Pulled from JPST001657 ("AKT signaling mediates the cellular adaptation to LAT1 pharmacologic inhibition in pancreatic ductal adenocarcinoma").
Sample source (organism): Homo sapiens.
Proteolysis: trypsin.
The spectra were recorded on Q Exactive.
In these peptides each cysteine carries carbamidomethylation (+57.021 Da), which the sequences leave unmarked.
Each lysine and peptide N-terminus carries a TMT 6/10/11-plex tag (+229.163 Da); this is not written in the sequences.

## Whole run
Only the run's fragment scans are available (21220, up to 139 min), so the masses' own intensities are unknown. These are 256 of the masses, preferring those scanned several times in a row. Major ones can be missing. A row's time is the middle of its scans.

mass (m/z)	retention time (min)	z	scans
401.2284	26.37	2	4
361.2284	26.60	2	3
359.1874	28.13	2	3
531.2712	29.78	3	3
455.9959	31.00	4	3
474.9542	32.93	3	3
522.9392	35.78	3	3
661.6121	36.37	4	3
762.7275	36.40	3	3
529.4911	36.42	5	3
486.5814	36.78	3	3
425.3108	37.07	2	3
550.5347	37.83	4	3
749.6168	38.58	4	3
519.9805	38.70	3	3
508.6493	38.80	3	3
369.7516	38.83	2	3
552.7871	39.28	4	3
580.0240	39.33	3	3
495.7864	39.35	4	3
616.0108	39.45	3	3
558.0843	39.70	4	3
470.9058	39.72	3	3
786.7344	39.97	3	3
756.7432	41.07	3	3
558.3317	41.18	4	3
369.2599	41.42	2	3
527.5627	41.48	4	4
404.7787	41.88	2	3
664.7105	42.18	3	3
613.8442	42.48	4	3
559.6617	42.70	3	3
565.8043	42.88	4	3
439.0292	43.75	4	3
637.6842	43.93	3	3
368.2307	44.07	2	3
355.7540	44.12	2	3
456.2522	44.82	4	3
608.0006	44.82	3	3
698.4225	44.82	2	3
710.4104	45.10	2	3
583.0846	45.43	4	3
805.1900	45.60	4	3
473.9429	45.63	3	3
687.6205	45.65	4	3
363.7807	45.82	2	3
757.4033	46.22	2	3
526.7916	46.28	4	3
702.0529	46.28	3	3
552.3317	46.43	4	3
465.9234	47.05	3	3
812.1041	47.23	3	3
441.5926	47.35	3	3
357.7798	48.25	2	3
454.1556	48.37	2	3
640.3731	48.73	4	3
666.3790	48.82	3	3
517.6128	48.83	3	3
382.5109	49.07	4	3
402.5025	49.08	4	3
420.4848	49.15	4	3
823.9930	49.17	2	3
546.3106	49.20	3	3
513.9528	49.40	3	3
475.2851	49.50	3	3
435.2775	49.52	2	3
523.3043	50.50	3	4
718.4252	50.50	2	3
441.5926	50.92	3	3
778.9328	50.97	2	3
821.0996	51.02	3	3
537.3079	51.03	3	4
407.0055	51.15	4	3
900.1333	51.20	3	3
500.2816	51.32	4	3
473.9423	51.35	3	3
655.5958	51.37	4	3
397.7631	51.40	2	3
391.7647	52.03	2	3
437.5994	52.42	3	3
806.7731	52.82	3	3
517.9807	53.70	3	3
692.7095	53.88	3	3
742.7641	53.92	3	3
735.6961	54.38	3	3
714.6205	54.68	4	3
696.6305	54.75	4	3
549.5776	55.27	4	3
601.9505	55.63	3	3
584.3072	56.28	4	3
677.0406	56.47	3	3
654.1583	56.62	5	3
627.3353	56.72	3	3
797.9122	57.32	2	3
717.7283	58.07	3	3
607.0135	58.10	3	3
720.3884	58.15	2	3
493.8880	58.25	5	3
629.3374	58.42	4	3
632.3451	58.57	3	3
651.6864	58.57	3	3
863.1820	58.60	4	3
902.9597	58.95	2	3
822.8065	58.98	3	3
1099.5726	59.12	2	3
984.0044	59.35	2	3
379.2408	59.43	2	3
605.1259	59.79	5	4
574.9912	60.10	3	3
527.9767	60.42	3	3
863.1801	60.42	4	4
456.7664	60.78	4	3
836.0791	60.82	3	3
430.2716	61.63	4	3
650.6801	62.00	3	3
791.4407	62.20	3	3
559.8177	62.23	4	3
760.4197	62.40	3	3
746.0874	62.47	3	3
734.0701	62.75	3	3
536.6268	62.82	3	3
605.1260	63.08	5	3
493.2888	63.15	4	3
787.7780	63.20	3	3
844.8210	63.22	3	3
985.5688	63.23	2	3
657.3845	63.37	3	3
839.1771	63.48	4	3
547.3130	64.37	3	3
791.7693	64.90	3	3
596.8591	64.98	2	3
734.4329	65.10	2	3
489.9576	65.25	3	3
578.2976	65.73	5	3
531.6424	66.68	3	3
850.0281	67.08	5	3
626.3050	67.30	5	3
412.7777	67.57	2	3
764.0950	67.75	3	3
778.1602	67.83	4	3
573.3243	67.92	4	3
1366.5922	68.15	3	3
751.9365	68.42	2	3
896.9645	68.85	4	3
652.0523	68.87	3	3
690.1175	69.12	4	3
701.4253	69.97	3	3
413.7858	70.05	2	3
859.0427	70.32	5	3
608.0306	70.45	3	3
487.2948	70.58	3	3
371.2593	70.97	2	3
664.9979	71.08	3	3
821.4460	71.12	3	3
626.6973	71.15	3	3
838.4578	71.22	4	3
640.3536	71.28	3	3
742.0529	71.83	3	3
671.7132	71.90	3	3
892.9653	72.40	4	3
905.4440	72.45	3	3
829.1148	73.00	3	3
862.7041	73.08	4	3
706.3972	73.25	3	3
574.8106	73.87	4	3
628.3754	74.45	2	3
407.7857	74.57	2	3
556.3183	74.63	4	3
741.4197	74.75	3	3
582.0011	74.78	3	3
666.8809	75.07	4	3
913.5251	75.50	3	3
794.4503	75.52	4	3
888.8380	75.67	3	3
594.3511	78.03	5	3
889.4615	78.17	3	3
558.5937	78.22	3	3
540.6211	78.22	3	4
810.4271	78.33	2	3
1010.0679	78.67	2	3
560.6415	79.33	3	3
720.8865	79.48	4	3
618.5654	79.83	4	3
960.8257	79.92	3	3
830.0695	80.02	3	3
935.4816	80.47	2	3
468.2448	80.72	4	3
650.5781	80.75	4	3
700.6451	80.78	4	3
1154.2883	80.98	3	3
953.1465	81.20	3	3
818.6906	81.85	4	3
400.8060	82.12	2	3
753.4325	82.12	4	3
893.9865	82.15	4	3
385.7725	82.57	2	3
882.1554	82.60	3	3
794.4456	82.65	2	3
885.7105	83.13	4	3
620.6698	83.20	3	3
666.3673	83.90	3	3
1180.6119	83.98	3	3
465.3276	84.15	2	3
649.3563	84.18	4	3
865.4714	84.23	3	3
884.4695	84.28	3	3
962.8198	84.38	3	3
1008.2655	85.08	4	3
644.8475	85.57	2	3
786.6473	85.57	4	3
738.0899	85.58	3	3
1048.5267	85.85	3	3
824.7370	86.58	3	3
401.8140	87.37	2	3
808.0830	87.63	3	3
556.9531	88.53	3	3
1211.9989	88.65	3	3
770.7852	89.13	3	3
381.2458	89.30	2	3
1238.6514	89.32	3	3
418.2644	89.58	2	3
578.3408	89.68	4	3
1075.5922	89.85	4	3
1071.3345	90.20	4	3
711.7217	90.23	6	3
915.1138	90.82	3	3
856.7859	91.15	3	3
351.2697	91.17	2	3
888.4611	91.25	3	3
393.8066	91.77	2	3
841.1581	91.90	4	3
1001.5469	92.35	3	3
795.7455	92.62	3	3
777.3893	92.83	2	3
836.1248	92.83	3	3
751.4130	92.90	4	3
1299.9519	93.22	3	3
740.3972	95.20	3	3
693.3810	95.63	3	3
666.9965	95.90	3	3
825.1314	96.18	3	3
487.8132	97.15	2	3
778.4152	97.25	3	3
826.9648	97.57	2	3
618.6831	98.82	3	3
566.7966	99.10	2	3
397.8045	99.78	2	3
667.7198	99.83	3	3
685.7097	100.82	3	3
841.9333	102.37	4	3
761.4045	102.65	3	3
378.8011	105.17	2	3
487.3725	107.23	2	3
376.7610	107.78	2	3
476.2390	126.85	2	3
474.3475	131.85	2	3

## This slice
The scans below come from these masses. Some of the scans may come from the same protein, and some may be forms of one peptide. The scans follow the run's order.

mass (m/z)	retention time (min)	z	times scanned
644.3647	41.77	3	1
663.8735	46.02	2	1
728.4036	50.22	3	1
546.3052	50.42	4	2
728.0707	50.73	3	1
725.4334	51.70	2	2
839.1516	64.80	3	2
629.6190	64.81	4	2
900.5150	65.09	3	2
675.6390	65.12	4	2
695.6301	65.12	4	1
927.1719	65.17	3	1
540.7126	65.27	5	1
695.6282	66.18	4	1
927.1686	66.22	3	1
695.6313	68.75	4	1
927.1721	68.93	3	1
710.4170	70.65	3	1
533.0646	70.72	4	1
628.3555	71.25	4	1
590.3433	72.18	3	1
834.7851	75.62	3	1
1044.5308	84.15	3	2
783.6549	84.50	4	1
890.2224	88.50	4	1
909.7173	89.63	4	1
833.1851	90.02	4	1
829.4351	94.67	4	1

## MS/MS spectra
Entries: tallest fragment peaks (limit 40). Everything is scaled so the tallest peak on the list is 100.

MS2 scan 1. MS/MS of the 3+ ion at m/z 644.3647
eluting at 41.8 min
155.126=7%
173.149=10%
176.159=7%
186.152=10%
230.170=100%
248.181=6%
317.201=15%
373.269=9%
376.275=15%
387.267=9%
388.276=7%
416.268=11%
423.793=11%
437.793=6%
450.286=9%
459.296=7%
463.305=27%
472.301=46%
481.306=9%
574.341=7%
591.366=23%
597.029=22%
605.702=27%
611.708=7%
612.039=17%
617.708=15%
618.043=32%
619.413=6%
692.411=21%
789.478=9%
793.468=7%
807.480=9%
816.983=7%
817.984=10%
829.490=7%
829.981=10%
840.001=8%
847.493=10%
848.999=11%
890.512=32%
Identified fragments: 376.28 y1 | 463.31 y2 | 591.37 y3 | 692.41 y4 | 890.51 y6 | 317.20 b1 | 416.27 b2 | 387.27 b3++ | 437.79 b4++ | 574.34 y3-NH3 | 472.30 b5-H3PO4++ | 388.28 a2 | 611.71 prec-H3PO4+++ | 230.17 tag ion
Peptide: SVKTS[Phospho]PTTQSK
Estimated probability: 0.98

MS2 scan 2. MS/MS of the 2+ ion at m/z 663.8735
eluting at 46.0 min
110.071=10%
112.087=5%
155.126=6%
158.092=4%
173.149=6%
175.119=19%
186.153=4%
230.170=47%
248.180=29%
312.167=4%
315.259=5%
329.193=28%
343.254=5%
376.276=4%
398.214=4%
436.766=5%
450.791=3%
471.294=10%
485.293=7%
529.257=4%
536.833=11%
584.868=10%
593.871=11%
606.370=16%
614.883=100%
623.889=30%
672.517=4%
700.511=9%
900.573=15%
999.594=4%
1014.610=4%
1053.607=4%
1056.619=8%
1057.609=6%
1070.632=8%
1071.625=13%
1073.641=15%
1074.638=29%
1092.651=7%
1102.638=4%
Identified fragments: 175.12 y1 | 329.19 y3 | 343.25 b1 | 700.51 b2 | 158.09 y1-NH3 | 312.17 y3-NH3 | 398.21 y4-H3PO4 | 529.26 y5-H3PO4 | 900.57 b4-H3PO4 | 450.79 b4-H3PO4++ | 315.26 a1 | 672.52 a2 | 614.88 prec-H3PO4++ | 112.09 Imm-R-NH3 | 230.17 tag ion
Peptide: LKMS[Phospho]PGR
Estimated probability: 0.99

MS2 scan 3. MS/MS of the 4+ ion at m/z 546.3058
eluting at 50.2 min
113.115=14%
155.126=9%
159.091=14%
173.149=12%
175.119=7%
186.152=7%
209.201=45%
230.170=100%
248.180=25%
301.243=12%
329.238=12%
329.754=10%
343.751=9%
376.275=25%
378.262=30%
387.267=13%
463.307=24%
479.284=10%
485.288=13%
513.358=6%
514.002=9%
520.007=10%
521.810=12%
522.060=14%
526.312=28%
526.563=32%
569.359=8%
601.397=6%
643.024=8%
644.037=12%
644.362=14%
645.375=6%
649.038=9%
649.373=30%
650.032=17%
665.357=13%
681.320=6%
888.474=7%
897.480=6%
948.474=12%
Identified fragments: 376.28 y1 | 463.31 y2 | 665.36 y9++ | 329.24 b1 | 343.75 b2++ | 378.26 b3-H3PO4++ | 301.24 a1 | 521.81 prec-H3PO4++++ | 159.09 Imm-W | 230.17 tag ion | 522.06 prec-H3PO4++++ M+1
Peptide: VKS[Phospho]PQRPSDWSK
Estimated probability: 0.85

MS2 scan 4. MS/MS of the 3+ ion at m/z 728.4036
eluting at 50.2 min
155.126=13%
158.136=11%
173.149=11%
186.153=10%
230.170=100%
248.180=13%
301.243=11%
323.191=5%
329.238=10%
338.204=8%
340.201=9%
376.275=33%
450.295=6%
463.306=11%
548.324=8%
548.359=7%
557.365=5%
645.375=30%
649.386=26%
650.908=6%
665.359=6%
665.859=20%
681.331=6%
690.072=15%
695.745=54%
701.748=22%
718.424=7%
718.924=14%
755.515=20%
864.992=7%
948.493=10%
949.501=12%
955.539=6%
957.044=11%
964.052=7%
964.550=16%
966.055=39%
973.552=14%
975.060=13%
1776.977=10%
Identified fragments: 376.28 y1 | 463.31 y2 | 649.39 y3 | 948.49 y6 | 665.36 y9++ | 329.24 b1 | 755.52 b3-H3PO4 | 718.42 b9-H3PO4++ | 301.24 a1 | 681.33 int. PQRPSD | 230.17 tag ion | 665.86 y9++ M+1 | 718.92 b9-H3PO4++ M+1 | 949.50 y6 M+1
Peptide: VKS[Phospho]PQRPSDWSK isolated at M+1
Estimated probability: 0.99

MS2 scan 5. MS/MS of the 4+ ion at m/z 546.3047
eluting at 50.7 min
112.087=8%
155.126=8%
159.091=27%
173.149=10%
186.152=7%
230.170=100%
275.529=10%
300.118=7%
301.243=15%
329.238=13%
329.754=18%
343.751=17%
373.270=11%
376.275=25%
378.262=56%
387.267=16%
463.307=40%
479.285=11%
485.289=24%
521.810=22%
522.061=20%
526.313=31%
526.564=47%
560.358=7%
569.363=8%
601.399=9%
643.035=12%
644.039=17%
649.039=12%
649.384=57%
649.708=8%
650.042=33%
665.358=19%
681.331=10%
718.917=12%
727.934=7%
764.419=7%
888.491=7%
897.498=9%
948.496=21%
Same precursor as scan 3. Shared peaks include that scan's b1, b2++, y1, y2 and y9++.
Identified fragments: 376.28 y1 | 463.31 y2 | 649.38 y3 | 764.42 y4 | 948.50 y6 | 665.36 y9++ | 329.24 b1 | 343.75 b2++ | 378.26 b3-H3PO4++ | 301.24 a1 | 521.81 prec-H3PO4++++ | 300.12 int. PSD | 681.33 int. PQRPSD | 112.09 Imm-R-NH3 | 159.09 Imm-W | 230.17 tag ion | 522.06 prec-H3PO4++++ M+1
Peptide: VKS[Phospho]PQRPSDWSK
Estimated probability: 0.99

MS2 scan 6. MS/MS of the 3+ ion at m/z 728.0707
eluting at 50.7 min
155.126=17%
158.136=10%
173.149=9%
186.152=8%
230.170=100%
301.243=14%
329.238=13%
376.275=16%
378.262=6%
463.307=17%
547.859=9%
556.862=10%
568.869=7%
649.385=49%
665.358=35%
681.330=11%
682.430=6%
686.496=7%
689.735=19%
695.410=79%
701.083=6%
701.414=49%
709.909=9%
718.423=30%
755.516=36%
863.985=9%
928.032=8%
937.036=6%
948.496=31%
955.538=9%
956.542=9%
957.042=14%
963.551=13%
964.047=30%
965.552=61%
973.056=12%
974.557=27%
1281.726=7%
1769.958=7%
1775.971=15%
Same neutral mass as scan 5, in a different charge state and at about the same time. Shared peaks include that scan's b1, y1, y2, y3, y6 and y9++.
Identified fragments: 376.28 y1 | 463.31 y2 | 649.39 y3 | 948.50 y6 | 665.36 y9++ | 329.24 b1 | 686.50 b2 | 755.52 b3-H3PO4 | 378.26 b3-H3PO4++ | 568.87 b6-H3PO4++ | 718.42 b9-H3PO4++ | 301.24 a1 | 695.41 prec-H3PO4+++ | 681.33 int. PQRPSD | 230.17 tag ion
Peptide: VKS[Phospho]PQRPSDWSK
Estimated probability: 0.99

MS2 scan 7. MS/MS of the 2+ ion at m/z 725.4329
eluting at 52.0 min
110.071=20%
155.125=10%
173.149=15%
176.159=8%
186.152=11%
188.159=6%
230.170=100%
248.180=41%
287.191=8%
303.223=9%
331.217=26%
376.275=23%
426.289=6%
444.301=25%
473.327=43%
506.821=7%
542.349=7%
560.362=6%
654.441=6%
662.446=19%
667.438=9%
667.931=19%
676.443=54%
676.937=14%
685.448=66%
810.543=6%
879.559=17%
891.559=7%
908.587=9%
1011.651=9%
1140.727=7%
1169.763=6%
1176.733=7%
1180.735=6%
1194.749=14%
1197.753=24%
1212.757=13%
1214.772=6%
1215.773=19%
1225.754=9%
Identified fragments: 376.28 y1 | 473.33 y2 | 331.22 b1 | 444.30 b2 | 654.44 b4 | 810.54 b5 | 542.35 y3-H3PO4 | 908.59 y6-H3PO4 | 426.29 b2-H2O | 879.56 b6-H3PO4 | 303.22 a1 | 676.44 prec-H3PO4++ | 230.17 tag ion
Peptide: TLPIRS[Phospho]PK
Estimated probability: 0.99

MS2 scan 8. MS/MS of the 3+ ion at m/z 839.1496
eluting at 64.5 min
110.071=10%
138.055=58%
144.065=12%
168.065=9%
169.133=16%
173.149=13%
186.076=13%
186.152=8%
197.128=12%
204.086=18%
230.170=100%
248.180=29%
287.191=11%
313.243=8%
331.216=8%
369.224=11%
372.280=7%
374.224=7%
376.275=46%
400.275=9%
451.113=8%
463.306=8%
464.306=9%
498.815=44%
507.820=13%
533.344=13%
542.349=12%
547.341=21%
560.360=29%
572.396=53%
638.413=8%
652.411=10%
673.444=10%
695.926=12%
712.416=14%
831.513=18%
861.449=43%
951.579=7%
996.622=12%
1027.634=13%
Identified fragments: 376.28 y1 | 572.40 y3 | 673.44 y4 | 831.51 y6 | 1027.63 y8 | 374.22 b2 | 464.31 b5++ | 996.62 b6-H3PO4 | 498.82 b6-H3PO4++ | 547.34 b7-H3PO4++ | 652.41 b9-H3PO4++ | 695.93 b10-H3PO4++ | 230.17 tag ion
Peptide: SGPVKS[Phospho]PPLSPVGTTPVK
Estimated probability: 0.95

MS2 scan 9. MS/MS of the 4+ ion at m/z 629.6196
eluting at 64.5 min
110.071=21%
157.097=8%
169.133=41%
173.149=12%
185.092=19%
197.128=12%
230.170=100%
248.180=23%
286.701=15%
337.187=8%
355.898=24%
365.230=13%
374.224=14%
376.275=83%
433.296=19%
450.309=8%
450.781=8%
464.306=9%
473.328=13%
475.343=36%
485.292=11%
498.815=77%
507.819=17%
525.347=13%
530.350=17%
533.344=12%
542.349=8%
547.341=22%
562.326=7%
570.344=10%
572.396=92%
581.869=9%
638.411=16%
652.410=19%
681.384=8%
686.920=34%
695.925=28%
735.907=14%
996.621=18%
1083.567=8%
The same neutral mass as scan 8, at another charge and at about the same time. Recurring here: scan 8's b2, b5++, y1 and y3.
Identified fragments: 376.28 y1 | 475.34 y2 | 572.40 y3 | 286.70 y3++ | 374.22 b2 | 570.34 b4 | 464.31 b5++ | 996.62 b6-H3PO4 | 498.82 b6-H3PO4++ | 547.34 b7-H3PO4++ | 652.41 b9-H3PO4++ | 695.93 b10-H3PO4++ | 735.91 b10-H2O++ | 542.35 a4 | 157.10 int. VG | 169.13 int. PV-CO | 185.09 int. SP | 197.13 int. PV | 230.17 tag ion
Peptide: SGPVKS[Phospho]PPLSPVGTTPVK
Estimated probability: 0.95

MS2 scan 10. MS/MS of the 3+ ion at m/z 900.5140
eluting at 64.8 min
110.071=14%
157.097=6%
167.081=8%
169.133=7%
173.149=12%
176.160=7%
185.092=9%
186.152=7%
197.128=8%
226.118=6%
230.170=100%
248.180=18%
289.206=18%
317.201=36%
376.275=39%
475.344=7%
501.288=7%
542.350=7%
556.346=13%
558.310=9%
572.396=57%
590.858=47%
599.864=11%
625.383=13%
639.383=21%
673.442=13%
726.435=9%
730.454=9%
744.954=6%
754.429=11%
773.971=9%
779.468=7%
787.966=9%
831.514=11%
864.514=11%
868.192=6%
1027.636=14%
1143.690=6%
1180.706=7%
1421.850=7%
Relative to scan 9, this peptide measures about 184.07 Da heavier. Shared peaks include that scan's y1, y2 and y3. Shifted by that mass, divided by the ion's charge: that scan's b4 to 754.43 (b6 here), b5++ to 556.35 (b7++ here).
Identified fragments: 376.28 y1 | 475.34 y2 | 572.40 y3 | 673.44 y4 | 831.51 y6 | 1027.64 y8 | 1421.85 y12 | 317.20 b1 | 501.29 b3 | 558.31 b4 | 754.43 b6 | 556.35 b7++ | 1180.71 b8-H3PO4 | 590.86 b8-H3PO4++ | 639.38 b9-H3PO4++ | 787.97 b12-H3PO4++ | 289.21 a1 | 726.44 a6 | 157.10 int. VG | 167.08 int. PS-H2O | 169.13 int. PV-CO | 185.09 int. PS | 197.13 int. PV | 230.17 tag ion
Peptide: SPSGPVKS[Phospho]PPLSPVGTTPVK
Estimated probability: 0.99

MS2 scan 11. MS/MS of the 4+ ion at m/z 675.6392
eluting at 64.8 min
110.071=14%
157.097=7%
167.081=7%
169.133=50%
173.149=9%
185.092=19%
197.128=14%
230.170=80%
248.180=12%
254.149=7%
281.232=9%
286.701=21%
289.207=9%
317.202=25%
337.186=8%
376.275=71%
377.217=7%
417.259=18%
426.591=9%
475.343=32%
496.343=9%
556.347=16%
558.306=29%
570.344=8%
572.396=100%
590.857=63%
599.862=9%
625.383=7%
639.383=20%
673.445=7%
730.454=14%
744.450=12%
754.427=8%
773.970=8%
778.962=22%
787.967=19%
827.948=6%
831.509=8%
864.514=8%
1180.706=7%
Same neutral mass as scan 10, in a different charge state and at about the same time. Recurring here: scan 10's b4, b6, b7++, y1, y2, y3, y4 and y6.
Identified fragments: 376.28 y1 | 475.34 y2 | 572.40 y3 | 286.70 y3++ | 673.45 y4 | 831.51 y6 | 317.20 b1 | 558.31 b4 | 754.43 b6 | 556.35 b7++ | 1180.71 b8-H3PO4 | 590.86 b8-H3PO4++ | 639.38 b9-H3PO4++ | 744.45 b11-H3PO4++ | 787.97 b12-H3PO4++ | 827.95 b12-H2O++ | 289.21 a1 | 157.10 int. VG | 167.08 int. PS-H2O | 169.13 int. PV-CO | 185.09 int. PS | 197.13 int. PV | 254.15 int. GPV | 230.17 tag ion
Peptide: SPSGPVKS[Phospho]PPLSPVGTTPVK
Estimated probability: 0.98

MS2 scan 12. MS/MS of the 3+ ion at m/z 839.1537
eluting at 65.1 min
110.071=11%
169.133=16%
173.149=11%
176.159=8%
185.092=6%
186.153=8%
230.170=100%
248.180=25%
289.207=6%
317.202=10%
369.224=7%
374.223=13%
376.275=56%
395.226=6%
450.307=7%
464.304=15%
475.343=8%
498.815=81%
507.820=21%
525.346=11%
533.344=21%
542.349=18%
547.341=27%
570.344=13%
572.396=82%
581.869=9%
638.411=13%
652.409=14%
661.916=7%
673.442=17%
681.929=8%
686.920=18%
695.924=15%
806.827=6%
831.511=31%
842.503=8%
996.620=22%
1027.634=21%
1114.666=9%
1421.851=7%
The same neutral mass as scan 9, in a different charge state. Shared peaks include that scan's b2, b4, b5++, y1, y2 and y3.
Identified fragments: 376.28 y1 | 475.34 y2 | 572.40 y3 | 673.44 y4 | 831.51 y6 | 1027.63 y8 | 1114.67 y9 | 1421.85 y12 | 317.20 b1 | 374.22 b2 | 570.34 b4 | 464.30 b5++ | 996.62 b6-H3PO4 | 498.82 b6-H3PO4++ | 547.34 b7-H3PO4++ | 652.41 b9-H3PO4++ | 695.92 b10-H3PO4++ | 289.21 a1 | 542.35 a4 | 185.09 int. SP | 395.23 int. PPLS | 230.17 tag ion
Peptide: SGPVKS[Phospho]PPLSPVGTTPVK
Estimated probability: 0.99

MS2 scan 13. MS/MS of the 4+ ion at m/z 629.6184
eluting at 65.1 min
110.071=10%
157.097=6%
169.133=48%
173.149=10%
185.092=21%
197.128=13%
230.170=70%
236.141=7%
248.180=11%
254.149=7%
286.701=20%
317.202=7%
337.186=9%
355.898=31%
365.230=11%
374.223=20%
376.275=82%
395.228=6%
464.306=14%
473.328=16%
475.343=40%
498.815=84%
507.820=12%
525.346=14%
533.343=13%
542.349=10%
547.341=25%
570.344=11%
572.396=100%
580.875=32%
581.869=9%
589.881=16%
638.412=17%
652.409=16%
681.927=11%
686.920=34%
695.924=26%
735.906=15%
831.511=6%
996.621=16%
The same precursor as scan 9. Shared peaks include that scan's b2, b4, b5++, y1, y2, y3 and y3++.
Identified fragments: 376.28 y1 | 475.34 y2 | 572.40 y3 | 286.70 y3++ | 831.51 y6 | 317.20 b1 | 374.22 b2 | 570.34 b4 | 464.31 b5++ | 996.62 b6-H3PO4 | 498.82 b6-H3PO4++ | 547.34 b7-H3PO4++ | 652.41 b9-H3PO4++ | 695.92 b10-H3PO4++ | 735.91 b10-H2O++ | 542.35 a4 | 157.10 int. VG | 169.13 int. PV-CO | 185.09 int. SP | 197.13 int. PV | 254.15 int. GPV | 395.23 int. PPLS | 230.17 tag ion
Peptide: SGPVKS[Phospho]PPLSPVGTTPVK
Estimated probability: 0.98

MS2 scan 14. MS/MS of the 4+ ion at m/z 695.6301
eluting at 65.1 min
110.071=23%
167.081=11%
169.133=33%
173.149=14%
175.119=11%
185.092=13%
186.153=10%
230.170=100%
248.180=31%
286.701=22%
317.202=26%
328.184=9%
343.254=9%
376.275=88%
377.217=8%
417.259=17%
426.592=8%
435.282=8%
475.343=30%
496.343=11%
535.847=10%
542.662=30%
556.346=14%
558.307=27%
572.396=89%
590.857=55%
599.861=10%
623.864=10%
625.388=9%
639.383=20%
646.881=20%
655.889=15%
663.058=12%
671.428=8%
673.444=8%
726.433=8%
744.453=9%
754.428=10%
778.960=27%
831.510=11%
Compared with scan 11, the neutral mass is about 79.96 Da heavier. The peaks in common include scan 11's b6, b7++, y1, y2, y3, y3++, y4 and y6.
Identified fragments: 376.28 y1 | 475.34 y2 | 572.40 y3 | 286.70 y3++ | 673.44 y4 | 831.51 y6 | 317.20 b1 | 558.31 b4 | 754.43 b6 | 556.35 b7++ | 590.86 b8-H3PO4++ | 639.38 b9-H3PO4++ | 744.45 b11-H3PO4++ | 726.43 a6 | 167.08 int. PS-H2O | 185.09 int. PS | 230.17 tag ion
Peptide: SPSGPVKS[Phospho]PPLS[Phospho]PVGTTPVK
Estimated probability: 0.98

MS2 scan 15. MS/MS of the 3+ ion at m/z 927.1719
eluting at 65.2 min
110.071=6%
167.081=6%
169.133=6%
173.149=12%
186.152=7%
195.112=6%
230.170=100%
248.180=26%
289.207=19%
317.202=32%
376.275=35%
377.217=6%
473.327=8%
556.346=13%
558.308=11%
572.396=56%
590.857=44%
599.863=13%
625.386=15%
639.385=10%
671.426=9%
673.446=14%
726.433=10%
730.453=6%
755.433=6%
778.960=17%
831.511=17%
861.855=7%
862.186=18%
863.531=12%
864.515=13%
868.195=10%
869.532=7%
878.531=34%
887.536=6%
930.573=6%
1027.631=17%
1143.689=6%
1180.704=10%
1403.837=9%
Same neutral mass as scan 14, at another charge and at about the same time. Recurring here: that scan's b1, b4, b7++, y1, y3, y4 and y6.
Identified fragments: 376.28 y1 | 572.40 y3 | 673.45 y4 | 831.51 y6 | 930.57 y7 | 1027.63 y8 | 317.20 b1 | 558.31 b4 | 556.35 b7++ | 1403.84 y12-H3PO4 | 1180.70 b8-H3PO4 | 590.86 b8-H3PO4++ | 639.39 b9-H3PO4++ | 289.21 a1 | 195.11 int. PP | 230.17 tag ion
Peptide: SPSGPVKS[Phospho]PPLS[Phospho]PVGTTPVK
Estimated probability: 0.99

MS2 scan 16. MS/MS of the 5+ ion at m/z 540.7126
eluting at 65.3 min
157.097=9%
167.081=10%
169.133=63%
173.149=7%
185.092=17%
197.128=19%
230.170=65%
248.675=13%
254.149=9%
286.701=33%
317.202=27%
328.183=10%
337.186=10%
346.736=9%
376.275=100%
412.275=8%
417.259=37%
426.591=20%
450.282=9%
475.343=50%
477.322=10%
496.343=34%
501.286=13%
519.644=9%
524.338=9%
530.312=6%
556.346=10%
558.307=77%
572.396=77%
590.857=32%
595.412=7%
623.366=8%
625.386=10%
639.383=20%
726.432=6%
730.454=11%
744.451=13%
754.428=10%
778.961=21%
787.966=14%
Same neutral mass as scan 11, in a different charge state and at about the same time. Shared peaks include that scan's b1, b4, b6, b7++, y1, y2, y3 and y3++.
Identified fragments: 376.28 y1 | 475.34 y2 | 572.40 y3 | 286.70 y3++ | 317.20 b1 | 501.29 b3 | 558.31 b4 | 754.43 b6 | 556.35 b7++ | 590.86 b8-H3PO4++ | 639.38 b9-H3PO4++ | 744.45 b11-H3PO4++ | 787.97 b12-H3PO4++ | 530.31 a4 | 726.43 a6 | 157.10 int. VG | 167.08 int. PS-H2O | 169.13 int. PV-CO | 185.09 int. PS | 197.13 int. PV | 254.15 int. GPV | 230.17 tag ion
Peptide: SPSGPVKS[Phospho]PPLSPVGTTPVK
Estimated probability: 0.99

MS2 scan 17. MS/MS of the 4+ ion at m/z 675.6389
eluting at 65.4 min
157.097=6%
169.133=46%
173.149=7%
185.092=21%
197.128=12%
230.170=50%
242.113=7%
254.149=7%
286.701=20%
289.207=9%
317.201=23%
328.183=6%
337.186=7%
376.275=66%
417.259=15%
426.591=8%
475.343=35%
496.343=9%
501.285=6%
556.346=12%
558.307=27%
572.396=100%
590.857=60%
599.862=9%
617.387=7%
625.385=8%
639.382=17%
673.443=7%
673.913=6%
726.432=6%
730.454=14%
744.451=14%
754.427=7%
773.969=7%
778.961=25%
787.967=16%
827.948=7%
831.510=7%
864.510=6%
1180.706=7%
Same neutral mass as scan 16, at another charge and at about the same time. The peaks in common include that scan's b3, b4, b6, b7++, y1, y2, y3 and y3++.
Identified fragments: 376.28 y1 | 475.34 y2 | 572.40 y3 | 286.70 y3++ | 673.44 y4 | 831.51 y6 | 317.20 b1 | 501.29 b3 | 558.31 b4 | 754.43 b6 | 556.35 b7++ | 1180.71 b8-H3PO4 | 590.86 b8-H3PO4++ | 639.38 b9-H3PO4++ | 744.45 b11-H3PO4++ | 787.97 b12-H3PO4++ | 827.95 b12-H2O++ | 289.21 a1 | 726.43 a6 | 157.10 int. VG | 169.13 int. PV-CO | 185.09 int. PS | 197.13 int. PV | 242.11 int. PSG | 254.15 int. GPV | 230.17 tag ion
Peptide: SPSGPVKS[Phospho]PPLSPVGTTPVK
Estimated probability: 0.99

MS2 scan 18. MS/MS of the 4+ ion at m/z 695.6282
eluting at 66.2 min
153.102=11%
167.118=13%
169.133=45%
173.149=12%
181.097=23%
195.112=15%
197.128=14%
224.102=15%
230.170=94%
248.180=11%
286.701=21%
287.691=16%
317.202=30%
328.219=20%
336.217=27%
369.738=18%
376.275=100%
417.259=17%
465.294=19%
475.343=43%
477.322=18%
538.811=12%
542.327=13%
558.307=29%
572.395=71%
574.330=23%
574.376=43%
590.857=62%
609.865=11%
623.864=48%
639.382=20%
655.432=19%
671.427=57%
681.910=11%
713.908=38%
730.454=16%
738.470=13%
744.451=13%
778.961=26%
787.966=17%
Same precursor as scan 14. A modification may sit on another residue here, which would move the fragments between the two sites. Recurring here: scan 14's b1, b4, y1, y2, y3 and y3++.
Identified fragments: 376.28 y1 | 475.34 y2 | 572.40 y3 | 286.70 y3++ | 317.20 b1 | 558.31 b4 | 655.43 y4-H3PO4 | 328.22 y4-H3PO4++ | 590.86 b8-H3PO4++ | 639.38 b9-H3PO4++ | 744.45 b11-H3PO4++ | 787.97 b12-H3PO4++ | 230.17 tag ion
Peptide: SPSGPVKS[Phospho]PPLSPVGTT[Phospho]PVK
Estimated probability: 0.95

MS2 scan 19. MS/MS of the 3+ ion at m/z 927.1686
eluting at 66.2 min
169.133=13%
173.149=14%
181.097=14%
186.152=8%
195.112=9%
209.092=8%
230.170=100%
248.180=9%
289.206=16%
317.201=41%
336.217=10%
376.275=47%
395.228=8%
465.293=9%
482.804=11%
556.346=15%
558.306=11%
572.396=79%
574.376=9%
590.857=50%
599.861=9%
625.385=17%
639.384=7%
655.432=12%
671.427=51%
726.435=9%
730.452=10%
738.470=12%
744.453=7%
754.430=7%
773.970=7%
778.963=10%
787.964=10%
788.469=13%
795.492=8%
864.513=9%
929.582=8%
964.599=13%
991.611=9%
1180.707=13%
Same neutral mass as scan 18, at another charge and at about the same time. The peaks in common include that scan's b1, b4, y1 and y3.
Identified fragments: 376.28 y1 | 572.40 y3 | 317.20 b1 | 558.31 b4 | 754.43 b6 | 556.35 b7++ | 655.43 y4-H3PO4 | 1180.71 b8-H3PO4 | 590.86 b8-H3PO4++ | 639.38 b9-H3PO4++ | 744.45 b11-H3PO4++ | 787.96 b12-H3PO4++ | 289.21 a1 | 726.44 a6 | 195.11 int. PP | 395.23 int. PPLS | 795.49 int. PSGPVK | 230.17 tag ion | 788.47 b12-H3PO4++ M+1
Peptide: SPSGPVKS[Phospho]PPLSPVGTT[Phospho]PVK
Estimated probability: 0.95

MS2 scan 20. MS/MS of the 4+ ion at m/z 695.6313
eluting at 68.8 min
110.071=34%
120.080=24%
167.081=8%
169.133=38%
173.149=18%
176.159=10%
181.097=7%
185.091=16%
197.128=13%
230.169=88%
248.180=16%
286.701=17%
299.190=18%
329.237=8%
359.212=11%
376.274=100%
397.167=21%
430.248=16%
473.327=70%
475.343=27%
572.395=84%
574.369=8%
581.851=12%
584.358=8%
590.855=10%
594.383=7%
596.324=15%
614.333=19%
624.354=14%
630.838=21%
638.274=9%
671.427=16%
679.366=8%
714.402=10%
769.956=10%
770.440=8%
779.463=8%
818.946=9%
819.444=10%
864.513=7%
The same precursor as scan 14, but 4 min later. A modification may sit on another residue here, which would move the fragments between the two sites. Recurring here: that scan's y1, y2, y3 and y3++.
Identified fragments: 376.27 y1 | 475.34 y2 | 572.40 y3 | 286.70 y3++ | 397.17 b1 | 638.27 b4 | 596.32 b7++ | 630.84 b8-H3PO4++ | 679.37 b9-H3PO4++ | 230.17 tag ion
Peptide: S[Phospho]PSGPVKS[Phospho]PPLSPVGTTPVK
Estimated probability: 0.70
Alternatives: S[Phospho]PSGPVKSPPLS[Phospho]PVGTTPVK [0.10]
The peaks do not settle the modification site.

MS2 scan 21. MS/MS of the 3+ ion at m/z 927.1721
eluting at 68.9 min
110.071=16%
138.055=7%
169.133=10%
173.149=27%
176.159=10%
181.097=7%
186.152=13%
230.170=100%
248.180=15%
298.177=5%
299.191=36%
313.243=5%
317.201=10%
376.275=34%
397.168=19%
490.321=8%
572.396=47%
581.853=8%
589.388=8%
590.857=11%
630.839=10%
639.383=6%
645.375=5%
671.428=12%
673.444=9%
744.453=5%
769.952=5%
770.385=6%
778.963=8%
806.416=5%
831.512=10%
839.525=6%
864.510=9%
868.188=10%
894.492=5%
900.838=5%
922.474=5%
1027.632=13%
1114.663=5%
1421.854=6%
Identified fragments: 376.28 y1 | 572.40 y3 | 673.44 y4 | 831.51 y6 | 1027.63 y8 | 1114.66 y9 | 1421.85 y12 | 397.17 b1 | 630.84 b8-H3PO4++ | 298.18 int. PLS | 230.17 tag ion
Peptide: S[Phospho]PSGPVKS[Phospho]PPLSPVGTTPVK
Estimated probability: 0.45
Alternatives: S[Phospho]PSGPVKSPPLS[Phospho]PVGTTPVK [0.20]; S[Phospho]PS[Phospho]GPVKSPPLSPVGTTPVK [0.15]
The peaks do not settle the modification site.

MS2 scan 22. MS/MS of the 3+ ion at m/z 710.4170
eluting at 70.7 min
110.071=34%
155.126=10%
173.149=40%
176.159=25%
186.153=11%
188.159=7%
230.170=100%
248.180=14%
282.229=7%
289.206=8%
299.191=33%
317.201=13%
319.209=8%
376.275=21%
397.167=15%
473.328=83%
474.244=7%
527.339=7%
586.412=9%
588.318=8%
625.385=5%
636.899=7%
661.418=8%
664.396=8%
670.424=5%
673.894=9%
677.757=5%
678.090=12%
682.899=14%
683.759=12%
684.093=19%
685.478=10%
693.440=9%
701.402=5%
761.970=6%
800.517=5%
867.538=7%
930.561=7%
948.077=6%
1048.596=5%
Identified fragments: 376.28 y1 | 473.33 y2 | 586.41 y3 | 685.48 y4 | 636.90 y7++ | 693.44 y8++ | 761.97 y9++ | 397.17 b1 | 673.89 b8-H3PO4++ | 677.76 prec-H3PO4+++ | 588.32 int. KDD | 701.40 int. IKDD | 110.07 Imm-H | 230.17 tag ion | 678.09 prec-H3PO4+++ M+1
Peptide: S[Phospho]PLHIKDDVLPK
Estimated probability: 0.99

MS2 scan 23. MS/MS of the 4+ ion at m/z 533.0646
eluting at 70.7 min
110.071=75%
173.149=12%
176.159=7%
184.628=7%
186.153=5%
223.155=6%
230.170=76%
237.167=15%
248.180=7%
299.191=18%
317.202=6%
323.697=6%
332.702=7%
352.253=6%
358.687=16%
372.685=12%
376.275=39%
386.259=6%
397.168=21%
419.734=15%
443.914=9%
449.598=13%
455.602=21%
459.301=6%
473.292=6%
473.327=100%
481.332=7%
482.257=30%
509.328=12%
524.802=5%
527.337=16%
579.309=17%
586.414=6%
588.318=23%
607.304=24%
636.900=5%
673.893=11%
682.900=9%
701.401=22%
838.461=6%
The same neutral mass as scan 22, in a different charge state and at about the same time. Shared peaks include that scan's b1, y1, y2, y3 and y7++.
Identified fragments: 376.28 y1 | 473.33 y2 | 237.17 y2++ | 586.41 y3 | 636.90 y7++ | 397.17 b1 | 607.30 b3 | 372.69 b4++ | 443.91 b7+++ | 482.26 b8+++ | 509.33 b3-H3PO4 | 323.70 b4-H3PO4++ | 673.89 b8-H3PO4++ | 579.31 a3 | 473.29 int. KD | 588.32 int. KDD | 701.40 int. IKDD | 110.07 Imm-H | 230.17 tag ion
Peptide: S[Phospho]PLHIKDDVLPK
Estimated probability: 0.99

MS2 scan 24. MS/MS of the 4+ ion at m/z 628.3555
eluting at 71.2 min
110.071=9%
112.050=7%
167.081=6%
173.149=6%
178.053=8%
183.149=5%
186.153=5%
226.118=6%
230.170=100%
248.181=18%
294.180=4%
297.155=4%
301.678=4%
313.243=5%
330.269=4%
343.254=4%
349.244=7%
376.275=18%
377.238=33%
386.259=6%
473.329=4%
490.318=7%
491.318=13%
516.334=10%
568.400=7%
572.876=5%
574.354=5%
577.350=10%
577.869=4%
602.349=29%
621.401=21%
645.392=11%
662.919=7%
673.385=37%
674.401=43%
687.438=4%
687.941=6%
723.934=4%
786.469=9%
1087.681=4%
Identified fragments: 376.28 y1 | 490.32 y2 | 577.35 y3 | 674.40 y4 | 516.33 y5++ | 572.88 y6++ | 621.40 y7++ | 377.24 b1 | 602.35 b3 | 673.39 b4 | 786.47 b5 | 662.92 y8-H3PO4++ | 349.24 a1 | 574.35 a3 | 645.39 a4 | 226.12 int. PQ | 297.16 int. PQA | 568.40 int. PLK | 230.17 tag ion
Peptide: FPQALTSNT[Phospho]PLKPSNK
Estimated probability: 0.85
Alternatives: FPQALTS[Phospho]NTPLKPSNK [0.05]
The peaks do not settle the modification site.

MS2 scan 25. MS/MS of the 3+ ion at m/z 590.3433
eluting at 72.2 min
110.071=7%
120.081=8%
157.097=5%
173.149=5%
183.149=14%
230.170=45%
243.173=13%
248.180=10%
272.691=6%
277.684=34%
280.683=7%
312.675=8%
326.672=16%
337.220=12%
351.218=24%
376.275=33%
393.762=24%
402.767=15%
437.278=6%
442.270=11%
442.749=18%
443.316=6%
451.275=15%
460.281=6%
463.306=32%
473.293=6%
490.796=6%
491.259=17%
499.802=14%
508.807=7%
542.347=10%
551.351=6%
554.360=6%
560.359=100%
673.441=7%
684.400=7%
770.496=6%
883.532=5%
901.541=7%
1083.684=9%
Identified fragments: 376.28 y1 | 463.31 y2 | 560.36 y3 | 280.68 y3++ | 673.44 y4 | 770.50 y5 | 243.17 b2++ | 326.67 b3++ | 542.35 y3-H2O | 554.36 b3-H3PO4 | 277.68 b3-H3PO4++ | 351.22 b4-H3PO4++ | 901.54 b6-H3PO4 | 451.28 b6-H3PO4++ | 491.26 b6-H2O++ | 499.80 b7-H3PO4++ | 120.08 Imm-F | 230.17 tag ion
Peptide: VRS[Phospho]FISPIPSK
Estimated probability: 0.99

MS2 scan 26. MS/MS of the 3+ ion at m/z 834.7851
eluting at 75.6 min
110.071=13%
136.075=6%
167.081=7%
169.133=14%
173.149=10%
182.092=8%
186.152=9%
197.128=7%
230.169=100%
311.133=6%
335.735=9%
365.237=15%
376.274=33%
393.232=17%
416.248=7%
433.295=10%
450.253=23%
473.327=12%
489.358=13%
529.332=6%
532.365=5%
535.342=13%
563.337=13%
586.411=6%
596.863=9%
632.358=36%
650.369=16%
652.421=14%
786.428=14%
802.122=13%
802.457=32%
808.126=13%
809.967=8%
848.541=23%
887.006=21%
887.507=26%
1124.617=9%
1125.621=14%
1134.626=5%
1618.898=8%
Identified fragments: 376.27 y1 | 489.36 y2 | 652.42 y3 | 848.54 y5 | 596.86 y8++ | 809.97 y12++ | 887.01 y14++ | 393.23 b1 | 450.25 b2 | 563.34 b3 | 632.36 b4-H3PO4 | 786.43 b6-H3PO4 | 365.24 a1 | 535.34 a3 | 802.12 prec-H3PO4+++ | 169.13 int. PV-CO | 197.13 int. PV | 136.08 Imm-Y | 230.17 tag ion | 802.46 prec-H3PO4+++ M+1 | 887.51 y14++ M+1
Peptide: YGLS[Phospho]PGPVTESTRPVYLK
Estimated probability: 0.99

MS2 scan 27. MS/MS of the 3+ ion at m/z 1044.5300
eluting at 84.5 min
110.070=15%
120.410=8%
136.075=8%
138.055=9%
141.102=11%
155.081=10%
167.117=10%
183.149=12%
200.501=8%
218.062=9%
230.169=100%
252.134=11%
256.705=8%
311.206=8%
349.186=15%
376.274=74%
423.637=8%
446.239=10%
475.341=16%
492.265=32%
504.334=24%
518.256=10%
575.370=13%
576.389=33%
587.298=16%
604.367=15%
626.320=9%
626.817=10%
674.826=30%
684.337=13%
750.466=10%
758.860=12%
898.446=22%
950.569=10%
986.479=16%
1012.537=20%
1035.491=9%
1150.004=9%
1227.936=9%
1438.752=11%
Identified fragments: 376.27 y1 | 475.34 y2 | 576.39 y3 | 950.57 y7 | 492.27 b2 | 1035.49 b7 | 518.26 b7++ | 674.83 b10-H3PO4++ | 230.17 tag ion
Peptide: FDGSENRPFS[Phospho]PSPLNNISSTVTVK
Estimated probability: 0.85

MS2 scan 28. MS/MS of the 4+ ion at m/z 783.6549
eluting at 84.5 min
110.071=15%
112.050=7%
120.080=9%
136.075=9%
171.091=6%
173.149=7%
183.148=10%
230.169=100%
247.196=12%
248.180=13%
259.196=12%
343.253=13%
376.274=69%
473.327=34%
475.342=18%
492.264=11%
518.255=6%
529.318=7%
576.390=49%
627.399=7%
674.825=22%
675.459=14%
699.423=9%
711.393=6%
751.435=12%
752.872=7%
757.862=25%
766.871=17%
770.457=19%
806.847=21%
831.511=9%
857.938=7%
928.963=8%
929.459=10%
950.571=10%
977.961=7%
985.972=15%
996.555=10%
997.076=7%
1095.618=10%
Same neutral mass as scan 27, in a different charge state and at about the same time. Shared peaks include scan 27's b2, b7++, y1, y2, y3 and y7.
Identified fragments: 376.27 y1 | 475.34 y2 | 576.39 y3 | 675.46 y4 | 950.57 y7 | 751.44 y12++ | 492.26 b2 | 518.26 b7++ | 674.83 b10-H3PO4++ | 766.87 b12-H3PO4++ | 806.85 b12-H2O++ | 928.96 b15-H3PO4++ | 985.97 b16-H3PO4++ | 120.08 Imm-F | 230.17 tag ion | 929.46 b15-H3PO4++ M+1
Peptide: FDGSENRPFS[Phospho]PSPLNNISSTVTVK
Estimated probability: 0.80

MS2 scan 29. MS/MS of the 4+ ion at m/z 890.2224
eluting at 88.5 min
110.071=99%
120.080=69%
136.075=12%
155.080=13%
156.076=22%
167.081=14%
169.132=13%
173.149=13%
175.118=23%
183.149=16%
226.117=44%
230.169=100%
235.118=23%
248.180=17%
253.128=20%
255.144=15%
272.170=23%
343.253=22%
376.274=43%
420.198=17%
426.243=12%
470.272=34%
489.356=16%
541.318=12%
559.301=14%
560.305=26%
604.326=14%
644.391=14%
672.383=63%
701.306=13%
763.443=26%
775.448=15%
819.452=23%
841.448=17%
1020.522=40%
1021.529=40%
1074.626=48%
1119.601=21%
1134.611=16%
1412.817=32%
Identified fragments: 175.12 y1 | 272.17 y2 | 470.27 y4 | 559.30 b4 | 672.38 b5 | 819.45 b6 | 1020.52 b8 | 1119.60 b9 | 255.14 y2-NH3 | 763.44 y7-H3PO4 | 1074.63 y10-H3PO4 | 1412.82 y13-H3PO4 | 775.45 y14-H3PO4++ | 644.39 a5 | 155.08 int. GP | 226.12 int. PQ | 235.12 int. HP | 110.07 Imm-H | 120.08 Imm-F | 230.17 tag ion | 560.31 b4 M+1 | 1021.53 b8 M+1
Peptide: QGSGLFSNVLISGHGPGAHPQLPLTPLT[Phospho]PTPR isolated at M+2
Estimated probability: 0.85

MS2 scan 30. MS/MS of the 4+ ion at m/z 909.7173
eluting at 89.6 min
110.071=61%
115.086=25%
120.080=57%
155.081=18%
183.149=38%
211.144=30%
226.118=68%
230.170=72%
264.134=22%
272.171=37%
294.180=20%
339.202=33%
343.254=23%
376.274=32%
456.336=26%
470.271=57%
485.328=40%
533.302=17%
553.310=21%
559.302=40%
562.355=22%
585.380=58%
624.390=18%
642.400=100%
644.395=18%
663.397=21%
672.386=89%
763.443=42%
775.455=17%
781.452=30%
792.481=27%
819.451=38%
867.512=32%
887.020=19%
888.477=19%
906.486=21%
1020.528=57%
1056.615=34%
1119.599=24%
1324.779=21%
Identified fragments: 272.17 y2 | 470.27 y4 | 559.30 b4 | 672.39 b5 | 819.45 b6 | 906.49 b7 | 1020.53 b8 | 1119.60 b9 | 553.31 y5-H3PO4 | 763.44 y7-H3PO4 | 888.48 b7-H2O | 644.40 a5 | 226.12 int. PGA | 339.20 int. PQL | 110.07 Imm-H | 120.08 Imm-F | 230.17 tag ion
Peptide: QGSGLFSNVLISGHGPGAHPQLPLT[Phospho]PLT[Phospho]PTPR
Estimated probability: 0.80
Alternatives: QGSGLFSNVLIS[Phospho]GHGPGAHPQLPLTPLT[Phospho]PTPR [0.05]
The peaks do not settle the modification site.

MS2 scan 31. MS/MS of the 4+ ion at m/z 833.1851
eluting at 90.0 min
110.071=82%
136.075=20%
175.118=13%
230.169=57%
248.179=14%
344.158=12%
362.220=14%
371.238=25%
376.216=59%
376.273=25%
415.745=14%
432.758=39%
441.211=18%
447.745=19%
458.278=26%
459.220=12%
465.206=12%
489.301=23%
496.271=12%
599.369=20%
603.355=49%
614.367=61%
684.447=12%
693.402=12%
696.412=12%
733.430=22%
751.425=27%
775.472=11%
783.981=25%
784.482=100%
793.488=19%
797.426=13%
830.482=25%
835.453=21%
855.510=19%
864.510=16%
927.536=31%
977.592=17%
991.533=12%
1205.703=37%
Identified fragments: 175.12 y1 | 371.24 y3 | 614.37 b4 | 751.43 b5 | 376.22 b5++ | 864.51 b6 | 432.76 b6++ | 977.59 b7 | 489.30 b7++ | 1205.70 b9 | 603.36 b9++ | 835.45 b13++ | 797.43 y7-H3PO4 | 447.75 y8-H3PO4++ | 991.53 y9-H3PO4 | 496.27 y9-H3PO4++ | 693.40 b11-H2O++ | 459.22 int. PPYT | 465.21 int. PTHE | 110.07 Imm-H | 136.08 Imm-Y | 230.17 tag ion
Peptide: VLGDHLLLDPTHELPPYTPPPM[Oxidation]LS[Phospho]PVR
Estimated probability: 0.90

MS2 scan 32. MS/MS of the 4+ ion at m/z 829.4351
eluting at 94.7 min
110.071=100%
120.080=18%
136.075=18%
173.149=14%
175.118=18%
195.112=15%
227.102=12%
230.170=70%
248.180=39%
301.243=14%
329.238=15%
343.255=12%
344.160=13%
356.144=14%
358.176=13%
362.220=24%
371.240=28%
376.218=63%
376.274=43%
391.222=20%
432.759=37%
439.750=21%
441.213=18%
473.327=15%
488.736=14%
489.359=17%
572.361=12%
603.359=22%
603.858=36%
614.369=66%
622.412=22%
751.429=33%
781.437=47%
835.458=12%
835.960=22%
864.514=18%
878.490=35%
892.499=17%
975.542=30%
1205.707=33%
Identified fragments: 175.12 y1 | 371.24 y3 | 488.74 y8++ | 329.24 b1 | 614.37 b4 | 751.43 b5 | 376.22 b5++ | 864.51 b6 | 432.76 b6++ | 1205.71 b9 | 603.36 b9++ | 835.46 b13++ | 781.44 y7-H3PO4 | 391.22 y7-H3PO4++ | 878.49 y8-H3PO4 | 439.75 y8-H3PO4++ | 975.54 y9-H3PO4 | 301.24 a1 | 195.11 int. PP | 358.18 int. PPY | 110.07 Imm-H | 136.08 Imm-Y | 230.17 tag ion | 603.86 b9++ M+1 | 835.96 b13++ M+1
Peptide: VLGDHLLLDPTHELPPYTPPPMLS[Phospho]PVR isolated at M+1
Estimated probability: 0.90

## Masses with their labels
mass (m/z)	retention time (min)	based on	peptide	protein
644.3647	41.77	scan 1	SVKTS[Phospho]PTTQSK	RIF1
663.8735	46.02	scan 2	LKMS[Phospho]PGR	TCF20
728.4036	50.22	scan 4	VKS[Phospho]PQRPSDWSK isolated at M+1	RIF1
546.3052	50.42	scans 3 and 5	VKS[Phospho]PQRPSDWSK	RIF1
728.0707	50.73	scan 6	VKS[Phospho]PQRPSDWSK	RIF1
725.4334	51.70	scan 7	TLPIRS[Phospho]PK	RIF1
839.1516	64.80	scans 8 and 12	SGPVKS[Phospho]PPLSPVGTTPVK	C2orf49
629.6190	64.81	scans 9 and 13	SGPVKS[Phospho]PPLSPVGTTPVK	C2orf49
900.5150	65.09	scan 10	SPSGPVKS[Phospho]PPLSPVGTTPVK	C2orf49
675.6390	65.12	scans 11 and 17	SPSGPVKS[Phospho]PPLSPVGTTPVK	C2orf49
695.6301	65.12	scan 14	SPSGPVKS[Phospho]PPLS[Phospho]PVGTTPVK	C2orf49
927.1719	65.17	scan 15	SPSGPVKS[Phospho]PPLS[Phospho]PVGTTPVK	C2orf49
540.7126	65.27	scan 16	SPSGPVKS[Phospho]PPLSPVGTTPVK	C2orf49
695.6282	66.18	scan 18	SPSGPVKS[Phospho]PPLSPVGTT[Phospho]PVK	C2orf49
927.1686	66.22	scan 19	SPSGPVKS[Phospho]PPLSPVGTT[Phospho]PVK	C2orf49
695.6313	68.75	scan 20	S[Phospho]PSGPVKS[Phospho]PPLSPVGTTPVK (site uncertain)	C2orf49
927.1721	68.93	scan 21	S[Phospho]PSGPVKS[Phospho]PPLSPVGTTPVK (site uncertain)	C2orf49
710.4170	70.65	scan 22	S[Phospho]PLHIKDDVLPK	RIF1
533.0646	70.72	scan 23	S[Phospho]PLHIKDDVLPK	RIF1
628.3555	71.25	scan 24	FPQALTSNT[Phospho]PLKPSNK (site uncertain)	LEMD3
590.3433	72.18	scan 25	VRS[Phospho]FISPIPSK	TCF20
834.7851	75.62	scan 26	YGLS[Phospho]PGPVTESTRPVYLK	LEMD3
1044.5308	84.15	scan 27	FDGSENRPFS[Phospho]PSPLNNISSTVTVK	RIF1
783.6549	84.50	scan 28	FDGSENRPFS[Phospho]PSPLNNISSTVTVK (uncertain)	RIF1, if the peptide is right
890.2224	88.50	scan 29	QGSGLFSNVLISGHGPGAHPQLPLTPLT[Phospho]PTPR isolated at M+2	TRERF1
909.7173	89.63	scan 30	QGSGLFSNVLISGHGPGAHPQLPLT[Phospho]PLT[Phospho]PTPR (site uncertain)	TRERF1
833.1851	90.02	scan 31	VLGDHLLLDPTHELPPYTPPPM[Oxidation]LS[Phospho]PVR	TRERF1
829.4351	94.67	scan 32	VLGDHLLLDPTHELPPYTPPPMLS[Phospho]PVR isolated at M+1	TRERF1

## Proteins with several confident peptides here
- Scans 1, 3, 4, 5, 6, 7, 22, 23 and 27: 5 peptides of Telomere-associated protein RIF1 (RIF1, Q5UIP0). These scans cover residues 780-791, 1227-1250, 1454-1465, 2239-2249 and 2343-2350 of its 2472 residues. Scan 28 may belong here too.
- Scans 2 and 25: 2 peptides of Transcription factor 20 (TCF20, Q9UGU0). These scans cover residues 1016-1022 and 1257-1267 of its 1960 residues.
- Scans 8, 9, 10, 11, 12, 13, 14, 15, 16, 17, 18, 19, 20 and 21: 2 peptides of Ashwin (C2orf49, Q9BVC5). These scans cover residues 182-201 of its 232 residues.
- Scans 24 and 26: 2 peptides of Inner nuclear membrane protein Man1 (LEMD3, Q9Y2U8). These scans cover residues 24-41 and 875-890 of its 911 residues.
- Scans 29, 30, 31 and 32: 2 peptides of Transcriptional-regulating factor 1 (TRERF1, Q96PN7). These scans cover residues 692-750 of its 1200 residues.